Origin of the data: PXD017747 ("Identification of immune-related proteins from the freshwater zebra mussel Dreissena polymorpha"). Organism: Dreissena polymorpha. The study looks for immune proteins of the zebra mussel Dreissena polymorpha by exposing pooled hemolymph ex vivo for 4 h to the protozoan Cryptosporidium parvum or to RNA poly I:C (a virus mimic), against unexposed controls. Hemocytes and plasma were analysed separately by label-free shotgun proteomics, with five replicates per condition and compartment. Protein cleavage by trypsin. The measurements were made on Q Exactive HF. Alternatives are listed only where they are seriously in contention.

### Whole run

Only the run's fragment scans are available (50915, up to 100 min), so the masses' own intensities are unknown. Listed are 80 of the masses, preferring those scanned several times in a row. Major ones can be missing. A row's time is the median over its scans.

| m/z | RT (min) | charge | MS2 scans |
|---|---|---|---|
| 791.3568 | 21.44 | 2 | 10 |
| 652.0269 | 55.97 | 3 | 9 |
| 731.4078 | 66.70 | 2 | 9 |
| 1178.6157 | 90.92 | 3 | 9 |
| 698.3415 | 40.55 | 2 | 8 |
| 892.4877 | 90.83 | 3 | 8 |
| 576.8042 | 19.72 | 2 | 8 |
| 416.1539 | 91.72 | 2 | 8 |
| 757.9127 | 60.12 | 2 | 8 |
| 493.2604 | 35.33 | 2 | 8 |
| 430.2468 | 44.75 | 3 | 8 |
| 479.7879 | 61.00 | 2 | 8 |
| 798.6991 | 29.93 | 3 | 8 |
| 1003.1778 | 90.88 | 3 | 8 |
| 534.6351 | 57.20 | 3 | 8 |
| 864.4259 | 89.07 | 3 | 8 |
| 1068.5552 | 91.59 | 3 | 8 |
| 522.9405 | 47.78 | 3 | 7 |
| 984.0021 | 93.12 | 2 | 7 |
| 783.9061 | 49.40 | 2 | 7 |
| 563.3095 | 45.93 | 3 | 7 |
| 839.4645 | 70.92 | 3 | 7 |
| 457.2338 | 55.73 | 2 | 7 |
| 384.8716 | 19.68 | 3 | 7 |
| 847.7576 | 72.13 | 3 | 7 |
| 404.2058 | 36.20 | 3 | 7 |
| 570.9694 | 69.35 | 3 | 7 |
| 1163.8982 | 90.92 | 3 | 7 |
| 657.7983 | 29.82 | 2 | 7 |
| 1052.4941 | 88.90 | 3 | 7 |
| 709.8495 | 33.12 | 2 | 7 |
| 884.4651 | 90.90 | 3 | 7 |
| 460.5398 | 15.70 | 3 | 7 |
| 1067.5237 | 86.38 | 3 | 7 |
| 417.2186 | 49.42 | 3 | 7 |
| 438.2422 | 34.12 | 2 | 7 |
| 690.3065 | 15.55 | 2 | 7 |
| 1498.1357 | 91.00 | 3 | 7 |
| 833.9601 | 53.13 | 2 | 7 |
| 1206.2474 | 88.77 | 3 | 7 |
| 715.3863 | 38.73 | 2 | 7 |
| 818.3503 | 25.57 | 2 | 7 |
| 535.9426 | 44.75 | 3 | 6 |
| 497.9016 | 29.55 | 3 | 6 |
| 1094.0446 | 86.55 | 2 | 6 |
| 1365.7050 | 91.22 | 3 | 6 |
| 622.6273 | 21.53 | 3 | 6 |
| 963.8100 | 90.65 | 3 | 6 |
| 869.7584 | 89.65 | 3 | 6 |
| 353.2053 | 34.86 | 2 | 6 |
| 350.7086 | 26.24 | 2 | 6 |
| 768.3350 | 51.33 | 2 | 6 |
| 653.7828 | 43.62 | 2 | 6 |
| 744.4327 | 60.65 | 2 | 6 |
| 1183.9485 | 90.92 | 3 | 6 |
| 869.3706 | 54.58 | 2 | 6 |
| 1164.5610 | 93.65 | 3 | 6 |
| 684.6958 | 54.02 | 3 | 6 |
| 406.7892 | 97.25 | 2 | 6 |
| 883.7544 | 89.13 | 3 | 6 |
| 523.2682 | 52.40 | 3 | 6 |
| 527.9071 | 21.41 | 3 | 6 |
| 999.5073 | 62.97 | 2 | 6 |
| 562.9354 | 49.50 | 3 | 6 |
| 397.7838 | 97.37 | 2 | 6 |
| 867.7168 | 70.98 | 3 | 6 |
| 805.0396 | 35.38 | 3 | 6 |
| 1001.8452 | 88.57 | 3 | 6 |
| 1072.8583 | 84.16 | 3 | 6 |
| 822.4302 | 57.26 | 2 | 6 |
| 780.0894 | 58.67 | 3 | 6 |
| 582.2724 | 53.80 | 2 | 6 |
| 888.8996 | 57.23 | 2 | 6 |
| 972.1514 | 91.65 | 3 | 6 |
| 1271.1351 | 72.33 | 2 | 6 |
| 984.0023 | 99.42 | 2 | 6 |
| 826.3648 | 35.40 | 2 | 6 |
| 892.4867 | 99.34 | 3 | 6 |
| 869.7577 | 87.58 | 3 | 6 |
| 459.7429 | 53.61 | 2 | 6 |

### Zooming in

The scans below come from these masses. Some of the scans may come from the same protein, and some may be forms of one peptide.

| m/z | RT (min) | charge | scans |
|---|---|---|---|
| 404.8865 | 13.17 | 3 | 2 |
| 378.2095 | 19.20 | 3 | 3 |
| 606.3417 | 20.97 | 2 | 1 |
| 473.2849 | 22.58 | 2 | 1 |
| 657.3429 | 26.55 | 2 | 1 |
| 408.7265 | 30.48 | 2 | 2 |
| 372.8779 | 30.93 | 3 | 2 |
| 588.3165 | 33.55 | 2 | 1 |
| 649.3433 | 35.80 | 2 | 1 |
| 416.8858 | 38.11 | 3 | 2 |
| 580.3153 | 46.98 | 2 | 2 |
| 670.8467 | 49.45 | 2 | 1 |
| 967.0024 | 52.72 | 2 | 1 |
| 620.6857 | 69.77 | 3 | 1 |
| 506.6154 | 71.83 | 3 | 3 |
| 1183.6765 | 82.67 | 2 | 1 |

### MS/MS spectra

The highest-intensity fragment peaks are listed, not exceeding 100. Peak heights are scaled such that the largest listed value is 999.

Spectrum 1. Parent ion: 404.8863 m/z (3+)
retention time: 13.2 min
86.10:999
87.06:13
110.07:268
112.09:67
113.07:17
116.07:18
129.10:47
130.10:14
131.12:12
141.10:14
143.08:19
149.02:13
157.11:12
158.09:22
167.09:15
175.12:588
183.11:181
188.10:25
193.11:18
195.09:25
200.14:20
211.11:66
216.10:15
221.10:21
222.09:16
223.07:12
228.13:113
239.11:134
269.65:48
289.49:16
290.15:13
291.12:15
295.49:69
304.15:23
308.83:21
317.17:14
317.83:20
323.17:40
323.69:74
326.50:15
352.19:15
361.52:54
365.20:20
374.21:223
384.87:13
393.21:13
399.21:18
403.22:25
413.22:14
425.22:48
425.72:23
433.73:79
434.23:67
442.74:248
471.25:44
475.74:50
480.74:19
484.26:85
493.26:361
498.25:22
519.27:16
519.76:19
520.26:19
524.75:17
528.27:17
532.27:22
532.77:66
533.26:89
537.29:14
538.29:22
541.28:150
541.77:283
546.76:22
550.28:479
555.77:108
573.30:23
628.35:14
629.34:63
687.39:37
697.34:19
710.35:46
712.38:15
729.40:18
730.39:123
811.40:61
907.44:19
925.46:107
Peak annotations: 86.10 imm. L/I; 175.12 y1; 550.28 y9++; 493.26 y8++; 541.77 y9-NH3++; 110.07 imm. H; 442.74 y7++; 374.21 y6++; 541.28 y9-H2O++; 239.11 internal TH; 730.39 y6-NH3; 228.13 b2; 484.26 y8-H2O++; 433.73 y7-H2O++; 323.69 y5++; 295.49 y7+++; 434.23 y7-NH3++; 112.09 imm. R-NH3; 211.11 b2-NH3; 629.34 y5-NH3; 188.10 internal NT-CO; 158.09 y1-NH3; 221.10 internal TH-H2O; 365.20 y6-H2O++; 200.14 a2; 399.21 parent-NH3+++; 729.40 y6-H2O; 216.10 internal NT; 628.35 y5-H2O; 290.15 y2; 87.06 imm. N; 157.11 y1-H2O
Interpretation: LNTHTSRLDR
How sure: 0.99
Alternative assignments: none close
From: MIB/HERC2 domain-containing protein (DPMN_077952, A0A9D3YQA5)

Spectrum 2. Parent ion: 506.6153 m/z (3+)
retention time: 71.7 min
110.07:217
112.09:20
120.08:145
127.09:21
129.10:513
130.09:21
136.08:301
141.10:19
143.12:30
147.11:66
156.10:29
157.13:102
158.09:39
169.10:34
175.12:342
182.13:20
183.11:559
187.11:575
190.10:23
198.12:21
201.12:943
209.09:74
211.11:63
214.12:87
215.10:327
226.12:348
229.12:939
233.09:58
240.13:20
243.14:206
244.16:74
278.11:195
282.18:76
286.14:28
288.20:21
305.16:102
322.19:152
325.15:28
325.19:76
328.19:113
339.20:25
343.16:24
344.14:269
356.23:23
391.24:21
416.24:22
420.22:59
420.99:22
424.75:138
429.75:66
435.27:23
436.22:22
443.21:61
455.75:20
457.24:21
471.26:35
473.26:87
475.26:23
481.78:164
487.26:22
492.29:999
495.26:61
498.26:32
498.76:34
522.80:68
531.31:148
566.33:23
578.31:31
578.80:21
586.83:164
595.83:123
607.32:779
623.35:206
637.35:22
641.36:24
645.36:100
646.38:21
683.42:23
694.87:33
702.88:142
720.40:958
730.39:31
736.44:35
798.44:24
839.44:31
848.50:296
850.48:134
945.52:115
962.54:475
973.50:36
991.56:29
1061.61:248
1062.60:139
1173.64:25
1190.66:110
Peak annotations: 492.29 y4; 720.40 y6; 201.12 a2; 229.12 b2; 607.32 y5; 187.11 internal DV-CO; 962.54 y8; 175.12 y1; 215.10 internal DV; 848.50 y7; 344.14 internal DVE; 1061.61 y9; 243.14 internal NK; 481.78 y8++; 586.83 y10-H2O++; 322.19 y2; 531.31 y9++; 120.08 imm. F; 702.88 y12++; 424.75 y7++; 595.83 y10++; 945.52 y8-NH3; 328.19 b3; 1190.66 y10; 305.16 y2-NH3; 645.36 y11++; 214.12 internal VN; 473.26 y8-NH3++; 522.80 y9-NH3++; 211.11 b2-H2O; 443.21 internal DVEV; 158.09 y1-NH3; 471.26 internal EVNK; 325.15 internal EVN-H2O; 286.14 internal LDG; 1173.64 y10-NH3; 798.44 b7; 343.16 internal EVN; 475.26 y4-NH3; 356.23 internal NKL; 435.27 y3; 416.24 y7-NH3++; 112.09 imm. R-NH3
Interpretation: LDVEVNKLDGLFR
How sure: 0.99
Alternative assignments: none close
From: MIB/HERC2 domain-containing protein (DPMN_077952, A0A9D3YQA5)

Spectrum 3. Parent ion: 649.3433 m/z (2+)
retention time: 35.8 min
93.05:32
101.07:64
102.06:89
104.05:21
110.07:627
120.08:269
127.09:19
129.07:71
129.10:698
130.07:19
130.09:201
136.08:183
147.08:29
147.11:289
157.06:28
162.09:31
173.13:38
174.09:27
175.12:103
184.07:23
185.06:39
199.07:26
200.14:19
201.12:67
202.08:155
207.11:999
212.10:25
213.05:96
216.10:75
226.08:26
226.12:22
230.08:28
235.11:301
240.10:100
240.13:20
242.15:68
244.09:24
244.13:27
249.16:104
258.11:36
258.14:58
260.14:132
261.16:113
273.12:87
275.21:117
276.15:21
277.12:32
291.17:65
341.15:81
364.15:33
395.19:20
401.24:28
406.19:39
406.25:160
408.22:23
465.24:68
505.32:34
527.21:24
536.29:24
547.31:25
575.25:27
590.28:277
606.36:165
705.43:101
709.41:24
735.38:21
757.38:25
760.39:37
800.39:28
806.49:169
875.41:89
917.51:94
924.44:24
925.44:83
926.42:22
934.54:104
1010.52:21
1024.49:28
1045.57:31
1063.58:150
Peak annotations: 207.11 a2; 129.10 y1-H2O; 235.11 b2; 147.11 y1; 120.08 imm. F; 130.09 y1-NH3; 806.49 y7; 606.36 y5; 406.25 y3; 1063.58 y9; 260.14 internal MK; 275.21 y2; 934.54 y8; 705.43 y6; 240.10 internal EQ-H2O; 917.51 y8-NH3; 102.06 imm. E; 875.41 b8-NH3; 201.12 internal TV; 101.07 imm. Q; 173.13 internal TV-CO; 258.11 internal EQ; 505.32 y4; 364.15 b3; 277.12 internal FE; 1045.57 y9-H2O; 401.24 internal TVTV; 104.05 imm. M
Interpretation: SFEQTVTVMKK
How sure: 0.99
Alternative assignments: none close
From: MIB/HERC2 domain-containing protein (DPMN_077952, A0A9D3YQA5)

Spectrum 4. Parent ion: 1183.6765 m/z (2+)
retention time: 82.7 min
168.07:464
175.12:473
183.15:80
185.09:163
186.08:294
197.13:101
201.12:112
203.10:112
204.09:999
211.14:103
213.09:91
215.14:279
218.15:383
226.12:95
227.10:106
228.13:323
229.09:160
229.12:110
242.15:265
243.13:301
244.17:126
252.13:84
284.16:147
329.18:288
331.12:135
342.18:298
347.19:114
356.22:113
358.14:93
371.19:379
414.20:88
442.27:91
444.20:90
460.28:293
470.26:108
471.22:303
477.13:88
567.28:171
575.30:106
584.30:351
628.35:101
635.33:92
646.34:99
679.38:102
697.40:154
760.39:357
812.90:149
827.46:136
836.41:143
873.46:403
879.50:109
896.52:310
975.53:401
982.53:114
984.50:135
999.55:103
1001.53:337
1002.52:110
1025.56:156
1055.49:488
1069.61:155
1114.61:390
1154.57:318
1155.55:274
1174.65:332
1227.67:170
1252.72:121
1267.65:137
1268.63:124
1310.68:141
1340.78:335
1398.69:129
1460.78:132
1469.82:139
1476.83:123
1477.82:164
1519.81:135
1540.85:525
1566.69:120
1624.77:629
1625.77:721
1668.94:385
Peak annotations: 1540.85 y14; 873.46 y8; 1114.61 y10; 1668.94 y15; 218.15 y2; 760.39 y7; 584.30 b5; 1001.53 y9; 1340.78 y12; 1174.65 parent-NH3++; 896.52 b8; 243.13 b2; 342.18 internal INN; 460.28 y4; 329.18 y3-H2O; 215.14 a2; 567.28 b5-NH3; 1025.56 b9; 697.40 b6; 1469.82 y13; 984.50 y9-NH3; 347.19 y3; 356.22 b3; 201.12 y2-NH3; 879.50 b8-NH3; 470.26 b4; 575.30 y5; 679.38 b6-H2O; 646.34 y6; 442.27 y4-H2O; 414.20 internal LNAD
Interpretation: ELINNLKAELLLQLNADIEAK via the M+1 peak
How sure: 0.99
Alternative assignments: none close
From: MIB/HERC2 domain-containing protein (DPMN_077952, A0A9D3YQA5)

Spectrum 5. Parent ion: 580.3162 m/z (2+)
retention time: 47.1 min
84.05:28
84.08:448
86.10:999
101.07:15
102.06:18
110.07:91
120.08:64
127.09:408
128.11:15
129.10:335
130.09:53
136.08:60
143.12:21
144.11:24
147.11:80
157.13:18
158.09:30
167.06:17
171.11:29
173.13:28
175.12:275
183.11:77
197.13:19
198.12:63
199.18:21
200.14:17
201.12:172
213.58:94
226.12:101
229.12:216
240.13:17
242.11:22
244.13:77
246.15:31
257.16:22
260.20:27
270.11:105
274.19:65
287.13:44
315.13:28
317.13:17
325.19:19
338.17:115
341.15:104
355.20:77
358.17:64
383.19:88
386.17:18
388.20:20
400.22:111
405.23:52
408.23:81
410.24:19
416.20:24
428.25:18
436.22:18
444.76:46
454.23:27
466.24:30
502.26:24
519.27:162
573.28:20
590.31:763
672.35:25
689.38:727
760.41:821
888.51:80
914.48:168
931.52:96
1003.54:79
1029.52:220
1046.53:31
Peak annotations: 86.10 imm. L/I; 760.41 y7; 590.31 y5; 689.38 y6; 175.12 y1; 1029.52 y9-NH3; 229.12 b2; 201.12 a2; 914.48 y8-NH3; 519.27 y4; 400.22 b3; 931.52 y8; 383.19 b3-NH3; 274.19 y2; 358.17 internal DK[Carbamyl]A; 405.23 y3; 287.13 internal DK[Carbamyl]; 1046.53 y9; 158.09 y1-NH3; 171.11 internal AV; 454.23 b4-NH3; 672.35 y6-NH3; 416.20 internal VANM; 257.16 y2-NH3; 143.12 internal AV-CO; 388.20 y3-NH3; 573.28 y5-NH3; 317.13 internal ANM
Interpretation: IDK[Carbamyl]AVANMVR
How sure: 0.90
Alternative assignments: none close
From: MIB/HERC2 domain-containing protein (DPMN_077952, A0A9D3YQA5)

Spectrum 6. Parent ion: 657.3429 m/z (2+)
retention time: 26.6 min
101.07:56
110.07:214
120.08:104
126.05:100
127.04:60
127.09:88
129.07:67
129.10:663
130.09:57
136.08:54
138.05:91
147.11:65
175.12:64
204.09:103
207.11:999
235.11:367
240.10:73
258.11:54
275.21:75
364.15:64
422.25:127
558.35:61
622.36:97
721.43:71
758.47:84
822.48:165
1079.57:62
Against scan 3, the neutral mass is about 16.00 Da heavier. The peaks in common include that scan's b2, b3, y1 and y2. Shifted by that mass: scan 3's y3 to 422.25, y5 to 622.36, y6 to 721.43, y7 to 822.48, y9 to 1079.57.
Peak annotations: 207.11 a2; 129.10 y1-H2O; 235.11 b2; 822.48 y7; 422.25 y3; 120.08 imm. F; 622.36 y5; 758.47 y7-CH4SO; 275.21 y2; 240.10 internal EQ-H2O; 721.43 y6; 147.11 y1; 364.15 b3; 1079.57 y9; 130.09 y1-NH3; 101.07 imm. Q; 258.11 internal EQ
Interpretation: SFEQTVTVM[Oxidation]KK
How sure: 0.99
Alternative assignments: none close
From: MIB/HERC2 domain-containing protein (DPMN_077952, A0A9D3YQA5)

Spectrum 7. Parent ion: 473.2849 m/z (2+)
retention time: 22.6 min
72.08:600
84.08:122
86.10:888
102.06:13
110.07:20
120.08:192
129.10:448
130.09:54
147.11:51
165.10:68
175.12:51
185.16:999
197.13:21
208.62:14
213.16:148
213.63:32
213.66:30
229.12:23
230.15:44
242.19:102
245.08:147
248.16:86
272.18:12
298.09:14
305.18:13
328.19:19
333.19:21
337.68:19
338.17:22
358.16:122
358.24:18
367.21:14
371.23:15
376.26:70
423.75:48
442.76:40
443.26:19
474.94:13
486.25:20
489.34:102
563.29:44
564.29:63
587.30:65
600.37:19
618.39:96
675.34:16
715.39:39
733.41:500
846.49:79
Peak annotations: 185.16 a2; 86.10 imm. L/I; 72.08 imm. V; 733.41 y6; 129.10 y1-H2O; 213.16 b2; 245.08 internal DE; 358.16 internal IDE; 84.08 imm. K-NH3; 489.34 y4; 242.19 internal LK; 618.39 y5; 248.16 y2; 846.49 y7; 376.26 y3; 130.09 y1-NH3; 147.11 y1; 423.75 y7++; 230.15 y2-H2O; 715.39 y6-H2O; 229.12 internal ID; 486.25 internal DELK; 600.37 y5-H2O; 328.19 b3; 358.24 y3-H2O; 371.23 internal ELK; 367.21 y6++; 102.06 imm. E
Interpretation: VIDELKTK
How sure: 0.99
Alternative assignments: none close
From: MIB/HERC2 domain-containing protein (DPMN_077952, A0A9D3YQA5)

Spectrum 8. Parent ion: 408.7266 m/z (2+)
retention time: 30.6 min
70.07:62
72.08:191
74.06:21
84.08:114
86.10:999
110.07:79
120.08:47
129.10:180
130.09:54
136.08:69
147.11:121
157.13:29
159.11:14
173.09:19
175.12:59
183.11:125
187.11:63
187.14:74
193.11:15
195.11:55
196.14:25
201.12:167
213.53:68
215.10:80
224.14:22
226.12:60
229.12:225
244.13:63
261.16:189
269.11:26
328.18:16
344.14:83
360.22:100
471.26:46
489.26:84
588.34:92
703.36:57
Compared with scan 2, this peptide measures about 701.39 Da lighter. Recurring here: scan 2's b2 and b3. Moved by the same mass: that scan's y7 to 147.11 (y1 here), y8 to 261.16 (y2 here), y9 to 360.22 (y3 here), y10 to 489.26 (y4 here).
Peak annotations: 86.10 imm. L/I; 229.12 b2; 72.08 imm. V; 261.16 y2; 129.10 y1-H2O; 201.12 a2; 147.11 y1; 84.08 imm. K-NH3; 360.22 y3; 588.34 y5; 489.26 y4; 344.14 internal DVE; 215.10 internal DV; 244.13 y2-NH3; 187.11 internal DV-CO; 703.36 y6; 130.09 y1-NH3; 471.26 y4-H2O; 328.18 b3
Interpretation: LDVEVNK
How sure: 0.99
Alternative assignments: none close
From: MIB/HERC2 domain-containing protein (DPMN_077952, A0A9D3YQA5)

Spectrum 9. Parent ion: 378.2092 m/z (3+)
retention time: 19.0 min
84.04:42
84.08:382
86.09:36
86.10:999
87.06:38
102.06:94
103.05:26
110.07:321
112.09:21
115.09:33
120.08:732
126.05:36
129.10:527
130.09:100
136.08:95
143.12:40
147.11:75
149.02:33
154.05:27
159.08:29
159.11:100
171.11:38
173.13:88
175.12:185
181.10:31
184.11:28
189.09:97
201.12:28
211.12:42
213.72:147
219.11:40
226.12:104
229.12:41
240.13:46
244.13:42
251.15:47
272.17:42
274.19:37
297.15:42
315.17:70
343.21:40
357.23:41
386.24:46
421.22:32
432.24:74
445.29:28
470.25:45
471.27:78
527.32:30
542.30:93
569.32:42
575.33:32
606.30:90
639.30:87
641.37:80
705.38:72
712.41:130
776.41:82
Compared with scan 5, this peptide measures about 27.01 Da lighter. Recurring here: scan 5's b2, y1 and y2.
Peak annotations: 86.10 imm. L/I; 84.08 imm. K-NH3; 175.12 y1; 712.41 b7; 542.30 y5-CH4SO; 606.30 y5; 776.41 y7; 641.37 y6-CH4SO; 471.27 y4-CH4SO; 705.38 y6; 315.17 internal DKA; 211.12 y3++; 229.12 b2; 357.23 y3-CH4SO; 87.06 imm. N; 274.19 y2; 421.22 y3; 527.32 b5; 201.12 a2; 112.09 imm. R-NH3
Interpretation: IDKAVANM[Oxidation]VR
How sure: 0.99
Alternative assignments: none close
From: MIB/HERC2 domain-containing protein (DPMN_077952, A0A9D3YQA5)

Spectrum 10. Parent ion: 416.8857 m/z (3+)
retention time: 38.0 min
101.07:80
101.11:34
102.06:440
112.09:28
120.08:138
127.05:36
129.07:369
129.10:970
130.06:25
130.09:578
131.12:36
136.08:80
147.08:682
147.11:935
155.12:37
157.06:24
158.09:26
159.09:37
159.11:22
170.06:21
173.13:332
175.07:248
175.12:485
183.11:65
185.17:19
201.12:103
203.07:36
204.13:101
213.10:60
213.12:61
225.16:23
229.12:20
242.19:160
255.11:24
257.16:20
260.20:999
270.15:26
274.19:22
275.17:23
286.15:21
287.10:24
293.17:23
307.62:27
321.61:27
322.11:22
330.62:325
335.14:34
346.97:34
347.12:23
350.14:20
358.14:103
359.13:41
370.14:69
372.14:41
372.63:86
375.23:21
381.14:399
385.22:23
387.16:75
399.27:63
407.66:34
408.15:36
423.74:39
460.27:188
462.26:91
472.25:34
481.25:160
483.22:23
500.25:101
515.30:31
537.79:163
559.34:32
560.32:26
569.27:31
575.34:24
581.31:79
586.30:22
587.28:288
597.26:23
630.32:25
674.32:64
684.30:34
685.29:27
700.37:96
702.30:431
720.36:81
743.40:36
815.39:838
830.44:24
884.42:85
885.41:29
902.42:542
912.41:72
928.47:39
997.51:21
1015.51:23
Peak annotations: 260.20 y2; 129.10 y1-H2O; 147.11 y1; 147.08 a2; 130.09 y1-NH3; 175.07 b2; 537.79 y9++; 242.19 y2-H2O; 481.25 y8++; 500.25 internal IDRD; 462.26 y4; 581.31 y10++; 387.16 internal DRD; 674.32 b6; 423.74 y7++; 472.25 y8-H2O++; 101.11 imm. K; 112.09 imm. R-NH3; 270.15 b3-H2O; 575.34 y5; 157.06 b2-H2O; 385.22 internal IDR; 375.23 y3
Interpretation: SSIDRDISDLK
How sure: 0.99
Alternative assignments: none close
From: MIB/HERC2 domain-containing protein (DPMN_077952, A0A9D3YQA5)

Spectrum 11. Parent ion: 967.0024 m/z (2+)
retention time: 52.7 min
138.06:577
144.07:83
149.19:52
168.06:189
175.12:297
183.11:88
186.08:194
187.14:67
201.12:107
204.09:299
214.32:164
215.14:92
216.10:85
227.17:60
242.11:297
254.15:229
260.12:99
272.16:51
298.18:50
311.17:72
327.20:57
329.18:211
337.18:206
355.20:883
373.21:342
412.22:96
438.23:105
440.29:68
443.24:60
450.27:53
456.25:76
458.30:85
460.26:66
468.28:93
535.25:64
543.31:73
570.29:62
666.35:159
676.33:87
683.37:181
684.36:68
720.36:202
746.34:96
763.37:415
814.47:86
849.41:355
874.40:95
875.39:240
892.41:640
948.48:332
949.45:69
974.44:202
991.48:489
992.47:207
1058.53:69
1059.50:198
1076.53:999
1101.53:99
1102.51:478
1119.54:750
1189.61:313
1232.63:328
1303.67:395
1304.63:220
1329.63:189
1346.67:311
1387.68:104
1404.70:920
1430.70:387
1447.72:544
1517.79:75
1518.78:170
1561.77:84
Peak annotations: 355.20 b4-H2O; 1119.54 y9; 892.41 y7; 1447.72 y12; 991.48 y8; 1102.51 y9-NH3; 763.37 y6; 1430.70 y12-NH3; 373.21 b4; 1232.63 y10; 1346.67 y11; 242.11 internal SAT-H2O; 175.12 y1; 875.39 y7-NH3; 254.15 b3-H2O; 329.18 internal ITN; 974.44 y8-NH3; 1329.63 y11-NH3; 683.37 b7-H2O; 201.12 b2; 260.12 internal SAT; 1101.53 y9-H2O; 746.34 y6-NH3; 874.40 y7-H2O; 468.28 b5-H2O; 215.14 internal TI; 183.11 b2-H2O; 676.33 y5; 814.47 b8; 216.10 internal TN; 311.17 internal ITN-H2O; 684.36 b7-NH3; 187.14 internal TI-CO; 460.26 y3; 443.24 y3-NH3; 272.16 b3
Interpretation: LSATITNIQVESSENK[Carbamyl]R
How sure: 0.90
Alternative assignments: none close
From: MIB/HERC2 domain-containing protein (DPMN_077952, A0A9D3YQA5)

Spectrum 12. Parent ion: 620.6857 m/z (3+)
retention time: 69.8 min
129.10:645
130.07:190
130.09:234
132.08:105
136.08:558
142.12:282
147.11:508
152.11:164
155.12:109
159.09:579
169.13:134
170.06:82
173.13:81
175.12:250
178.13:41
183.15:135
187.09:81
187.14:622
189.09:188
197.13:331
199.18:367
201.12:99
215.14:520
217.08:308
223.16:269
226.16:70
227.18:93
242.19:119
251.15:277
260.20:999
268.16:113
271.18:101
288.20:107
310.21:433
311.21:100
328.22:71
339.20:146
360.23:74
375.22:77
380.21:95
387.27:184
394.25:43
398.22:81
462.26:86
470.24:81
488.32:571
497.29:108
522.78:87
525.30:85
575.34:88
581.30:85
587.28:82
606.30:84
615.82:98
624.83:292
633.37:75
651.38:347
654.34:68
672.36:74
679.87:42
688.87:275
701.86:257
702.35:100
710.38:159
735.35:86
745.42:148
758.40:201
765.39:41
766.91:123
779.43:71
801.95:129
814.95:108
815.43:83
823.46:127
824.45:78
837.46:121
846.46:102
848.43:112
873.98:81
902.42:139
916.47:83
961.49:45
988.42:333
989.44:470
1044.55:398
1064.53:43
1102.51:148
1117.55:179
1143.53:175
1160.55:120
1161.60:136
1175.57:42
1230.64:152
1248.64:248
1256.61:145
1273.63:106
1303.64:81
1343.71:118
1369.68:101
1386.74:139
Compared with scan 10, the neutral mass is about 611.40 Da heavier. Shared peaks include scan 10's y1, y2, y3, y4, y5 and y10++.
Peak annotations: 260.20 y2; 129.10 y1-H2O; 187.14 a2; 215.14 b2; 147.11 y1; 310.21 b3-H2O; 197.13 b2-H2O; 624.83 y11++; 701.86 y12-NH3++; 1248.64 y11; 130.09 y1-NH3; 758.40 y13-NH3++; 710.38 y12++; 1230.64 y11-H2O; 1161.60 y10; 823.46 y14++; 766.91 y13++; 242.19 y2-H2O; 814.95 y14-NH3++; 846.46 y7; 615.82 y11-H2O++; 575.34 y5; 462.26 y4; 581.30 y10++; 873.98 y15++; 375.22 y3; 672.36 y6-H2O; 328.22 b3; 961.49 y8
Interpretation: LTLIK[Carbamyl]SSIDRDISDLK
How sure: 0.90
Alternative assignments: none close
From: MIB/HERC2 domain-containing protein (DPMN_077952, A0A9D3YQA5)

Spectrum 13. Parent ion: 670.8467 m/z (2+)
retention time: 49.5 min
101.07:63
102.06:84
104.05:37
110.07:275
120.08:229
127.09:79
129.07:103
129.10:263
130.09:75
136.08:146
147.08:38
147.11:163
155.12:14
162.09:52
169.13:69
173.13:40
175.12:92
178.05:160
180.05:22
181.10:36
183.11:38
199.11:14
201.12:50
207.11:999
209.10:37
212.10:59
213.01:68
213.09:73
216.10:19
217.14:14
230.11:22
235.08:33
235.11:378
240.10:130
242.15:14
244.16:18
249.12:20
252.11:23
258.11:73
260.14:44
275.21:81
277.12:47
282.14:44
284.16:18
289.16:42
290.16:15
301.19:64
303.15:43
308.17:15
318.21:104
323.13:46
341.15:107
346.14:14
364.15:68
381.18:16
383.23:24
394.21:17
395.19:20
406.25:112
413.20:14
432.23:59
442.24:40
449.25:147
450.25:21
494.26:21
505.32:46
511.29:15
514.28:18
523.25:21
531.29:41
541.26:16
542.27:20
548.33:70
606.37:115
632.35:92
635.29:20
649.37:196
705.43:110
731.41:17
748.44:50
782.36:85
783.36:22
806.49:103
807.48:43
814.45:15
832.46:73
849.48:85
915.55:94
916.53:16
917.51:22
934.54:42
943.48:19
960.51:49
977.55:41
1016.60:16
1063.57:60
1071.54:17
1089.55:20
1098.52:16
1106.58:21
Compared with scan 3, the neutral mass is about 43.01 Da heavier. Shared peaks include scan 3's b2, b3 and y1. Shifted by that mass: that scan's y2 to 318.21, y3 to 449.25, y4 to 548.33, y5 to 649.37, y6 to 748.44.
Peak annotations: 207.11 a2; 235.11 b2; 129.10 y1-H2O; 120.08 imm. F; 649.37 y5; 147.11 y1; 449.25 y3; 240.10 internal EQ-H2O; 318.21 y2; 632.35 y5-NH3; 849.48 y7; 102.06 imm. E; 130.09 y1-NH3; 832.46 y7-NH3; 258.11 internal EQ; 548.33 y4; 364.15 b3; 301.19 y2-NH3; 101.07 imm. Q; 432.23 y3-NH3; 212.10 internal QT-H2O; 201.12 internal TV; 748.44 y6; 960.51 y8-NH3; 277.12 internal FE; 303.15 internal MK[Carbamyl]; 977.55 y8; 531.29 y4-NH3; 173.13 internal TV-CO; 183.11 internal TV-H2O; 104.05 imm. M; 230.11 internal QT; 1106.58 y9; 1089.55 y9-NH3; 249.12 internal FE-CO; 731.41 y6-NH3; 346.14 b3-H2O
Interpretation: SFEQTVTVMK[Carbamyl]K
How sure: 0.90
Alternative assignments: none close
From: MIB/HERC2 domain-containing protein (DPMN_077952, A0A9D3YQA5)

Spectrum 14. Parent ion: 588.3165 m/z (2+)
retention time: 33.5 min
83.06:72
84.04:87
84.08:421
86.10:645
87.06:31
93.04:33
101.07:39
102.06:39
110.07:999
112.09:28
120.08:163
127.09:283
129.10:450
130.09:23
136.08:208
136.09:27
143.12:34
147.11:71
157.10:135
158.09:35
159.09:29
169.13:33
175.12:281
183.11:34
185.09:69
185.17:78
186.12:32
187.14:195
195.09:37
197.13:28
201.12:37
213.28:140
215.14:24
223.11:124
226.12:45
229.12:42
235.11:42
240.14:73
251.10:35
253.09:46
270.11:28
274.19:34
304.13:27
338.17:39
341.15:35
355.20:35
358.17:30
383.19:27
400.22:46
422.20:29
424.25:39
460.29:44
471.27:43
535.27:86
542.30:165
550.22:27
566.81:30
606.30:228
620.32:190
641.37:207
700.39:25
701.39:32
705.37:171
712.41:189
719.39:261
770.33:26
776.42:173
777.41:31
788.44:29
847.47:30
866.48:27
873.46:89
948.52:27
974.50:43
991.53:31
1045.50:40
Compared with scan 5, the neutral mass is about 16.00 Da heavier. Shared peaks include scan 5's b2, b3, y1 and y2. Shifted by that mass: scan 5's y4 to 535.27, y5 to 606.30, y6 to 705.37, y7 to 776.42.
Peak annotations: 86.10 imm. L/I; 175.12 y1; 606.30 y5; 641.37 b6; 712.41 y7-CH4SO; 776.42 y7; 705.37 y6; 535.27 y4; 400.22 b3; 471.27 y4-CH4SO; 229.12 b2; 1045.50 y9-NH3; 201.12 a2; 158.09 y1-NH3; 274.19 y2; 87.06 imm. N; 358.17 internal DK[Carbamyl]A; 112.09 imm. R-NH3; 383.19 b3-NH3
Interpretation: IDK[Carbamyl]AVANM[Oxidation]VR
How sure: 0.85
Alternative assignments: none close
From: MIB/HERC2 domain-containing protein (DPMN_077952, A0A9D3YQA5)

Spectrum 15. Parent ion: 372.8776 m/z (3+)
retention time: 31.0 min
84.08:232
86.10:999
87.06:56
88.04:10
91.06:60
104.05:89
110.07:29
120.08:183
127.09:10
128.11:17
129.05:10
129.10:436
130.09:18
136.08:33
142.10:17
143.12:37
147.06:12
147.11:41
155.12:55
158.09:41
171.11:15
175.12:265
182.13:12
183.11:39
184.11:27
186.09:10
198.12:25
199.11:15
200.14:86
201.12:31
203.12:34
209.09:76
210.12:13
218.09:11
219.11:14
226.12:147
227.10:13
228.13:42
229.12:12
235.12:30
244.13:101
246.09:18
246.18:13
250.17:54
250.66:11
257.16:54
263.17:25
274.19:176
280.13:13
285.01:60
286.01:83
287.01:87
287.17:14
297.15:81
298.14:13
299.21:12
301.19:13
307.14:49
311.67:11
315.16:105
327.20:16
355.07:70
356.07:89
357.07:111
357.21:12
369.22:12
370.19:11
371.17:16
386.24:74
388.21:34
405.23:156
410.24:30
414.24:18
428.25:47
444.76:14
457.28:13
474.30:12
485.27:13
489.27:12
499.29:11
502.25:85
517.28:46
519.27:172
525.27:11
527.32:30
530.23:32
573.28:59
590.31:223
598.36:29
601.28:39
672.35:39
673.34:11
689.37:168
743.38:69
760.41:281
Against scan 9, this peptide measures about 15.99 Da lighter. Recurring here: scan 9's b2, b5, y1 and y2. Shifted by that mass, divided by the ion's charge: scan 9's y3 to 405.23, y3++ to 203.12, y5 to 590.31, y6 to 689.37, y7 to 760.41.
Peak annotations: 86.10 imm. L/I; 760.41 y7; 175.12 y1; 84.08 imm. K-NH3; 590.31 y5; 274.19 y2; 519.27 y4; 689.37 y6; 405.23 y3; 315.16 internal DKA; 244.13 internal DK; 104.05 imm. M; 200.14 internal KA; 502.25 y4-NH3; 743.38 y7-NH3; 573.28 y5-NH3; 87.06 imm. N; 257.16 y2-NH3; 428.25 b4; 158.09 y1-NH3; 672.35 y6-NH3; 143.12 internal AV-CO; 203.12 y3++; 201.12 a2; 527.32 b5; 410.24 b4-H2O; 598.36 b6; 246.09 internal NM; 414.24 internal DKAV; 171.11 internal AV; 444.76 y8++; 229.12 b2; 299.21 internal KAV; 357.21 b3; 88.04 imm. D; 186.09 internal AN
Interpretation: IDKAVANMVR
How sure: 0.99
Alternative assignments: none close
From: MIB/HERC2 domain-containing protein (DPMN_077952, A0A9D3YQA5)

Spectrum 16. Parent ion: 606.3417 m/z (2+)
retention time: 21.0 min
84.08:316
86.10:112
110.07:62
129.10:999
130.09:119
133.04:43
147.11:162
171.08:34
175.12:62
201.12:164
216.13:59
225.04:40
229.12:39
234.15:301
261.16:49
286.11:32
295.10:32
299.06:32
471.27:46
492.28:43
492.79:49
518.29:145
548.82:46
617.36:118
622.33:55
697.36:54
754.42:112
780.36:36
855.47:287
Peak annotations: 129.10 y1-H2O; 84.08 imm. K-NH3; 234.15 y2; 855.47 y8; 201.12 a2; 147.11 y1; 518.29 y5; 130.09 y1-NH3; 617.36 y6; 86.10 imm. L/I; 754.42 y7; 110.07 imm. H; 216.13 y2-H2O; 492.79 y9++ isotope; 548.82 y10++; 492.28 y9++; 229.12 b2
Interpretation: DLKTHVNGISK
How sure: 0.99
Alternative assignments: none close
From: MIB/HERC2 domain-containing protein (DPMN_077952, A0A9D3YQA5)

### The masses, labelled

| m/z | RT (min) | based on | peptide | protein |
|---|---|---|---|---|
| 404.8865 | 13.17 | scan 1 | LNTHTSRLDR | MIB/HERC2 domain-containing protein (A0A9D3YQA5) |
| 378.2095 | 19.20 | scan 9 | IDKAVANM[Oxidation]VR | MIB/HERC2 domain-containing protein (A0A9D3YQA5) |
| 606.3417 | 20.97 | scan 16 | DLKTHVNGISK | MIB/HERC2 domain-containing protein (A0A9D3YQA5) |
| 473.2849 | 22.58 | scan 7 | VIDELKTK | MIB/HERC2 domain-containing protein (A0A9D3YQA5) |
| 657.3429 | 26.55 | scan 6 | SFEQTVTVM[Oxidation]KK | MIB/HERC2 domain-containing protein (A0A9D3YQA5) |
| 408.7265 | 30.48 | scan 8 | LDVEVNK | MIB/HERC2 domain-containing protein (A0A9D3YQA5) |
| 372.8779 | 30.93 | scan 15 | IDKAVANMVR | MIB/HERC2 domain-containing protein (A0A9D3YQA5) |
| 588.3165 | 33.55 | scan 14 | IDK[Carbamyl]AVANM[Oxidation]VR | MIB/HERC2 domain-containing protein (A0A9D3YQA5) |
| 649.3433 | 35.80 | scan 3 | SFEQTVTVMKK | MIB/HERC2 domain-containing protein (A0A9D3YQA5) |
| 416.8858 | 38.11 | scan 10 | SSIDRDISDLK | MIB/HERC2 domain-containing protein (A0A9D3YQA5) |
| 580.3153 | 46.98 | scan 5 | IDK[Carbamyl]AVANMVR | MIB/HERC2 domain-containing protein (A0A9D3YQA5) |
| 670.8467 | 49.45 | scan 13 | SFEQTVTVMK[Carbamyl]K | MIB/HERC2 domain-containing protein (A0A9D3YQA5) |
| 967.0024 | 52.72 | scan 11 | LSATITNIQVESSENK[Carbamyl]R | MIB/HERC2 domain-containing protein (A0A9D3YQA5) |
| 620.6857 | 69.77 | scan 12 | LTLIK[Carbamyl]SSIDRDISDLK | MIB/HERC2 domain-containing protein (A0A9D3YQA5) |
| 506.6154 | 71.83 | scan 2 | LDVEVNKLDGLFR | MIB/HERC2 domain-containing protein (A0A9D3YQA5) |
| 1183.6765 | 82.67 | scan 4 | ELINNLKAELLLQLNADIEAK via the M+1 peak | MIB/HERC2 domain-containing protein (A0A9D3YQA5) |

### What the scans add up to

- Scans 1, 2, 3, 4, 5, 6, 7, 8, 9, 10, 11, 12, 13, 14, 15 and 16: 11 peptides of MIB/HERC2 domain-containing protein (DPMN_077952, A0A9D3YQA5). These scans cover residues 35-50, 102-128, 145-165, 176-186, 190-200 and 237-267 of its 383 residues.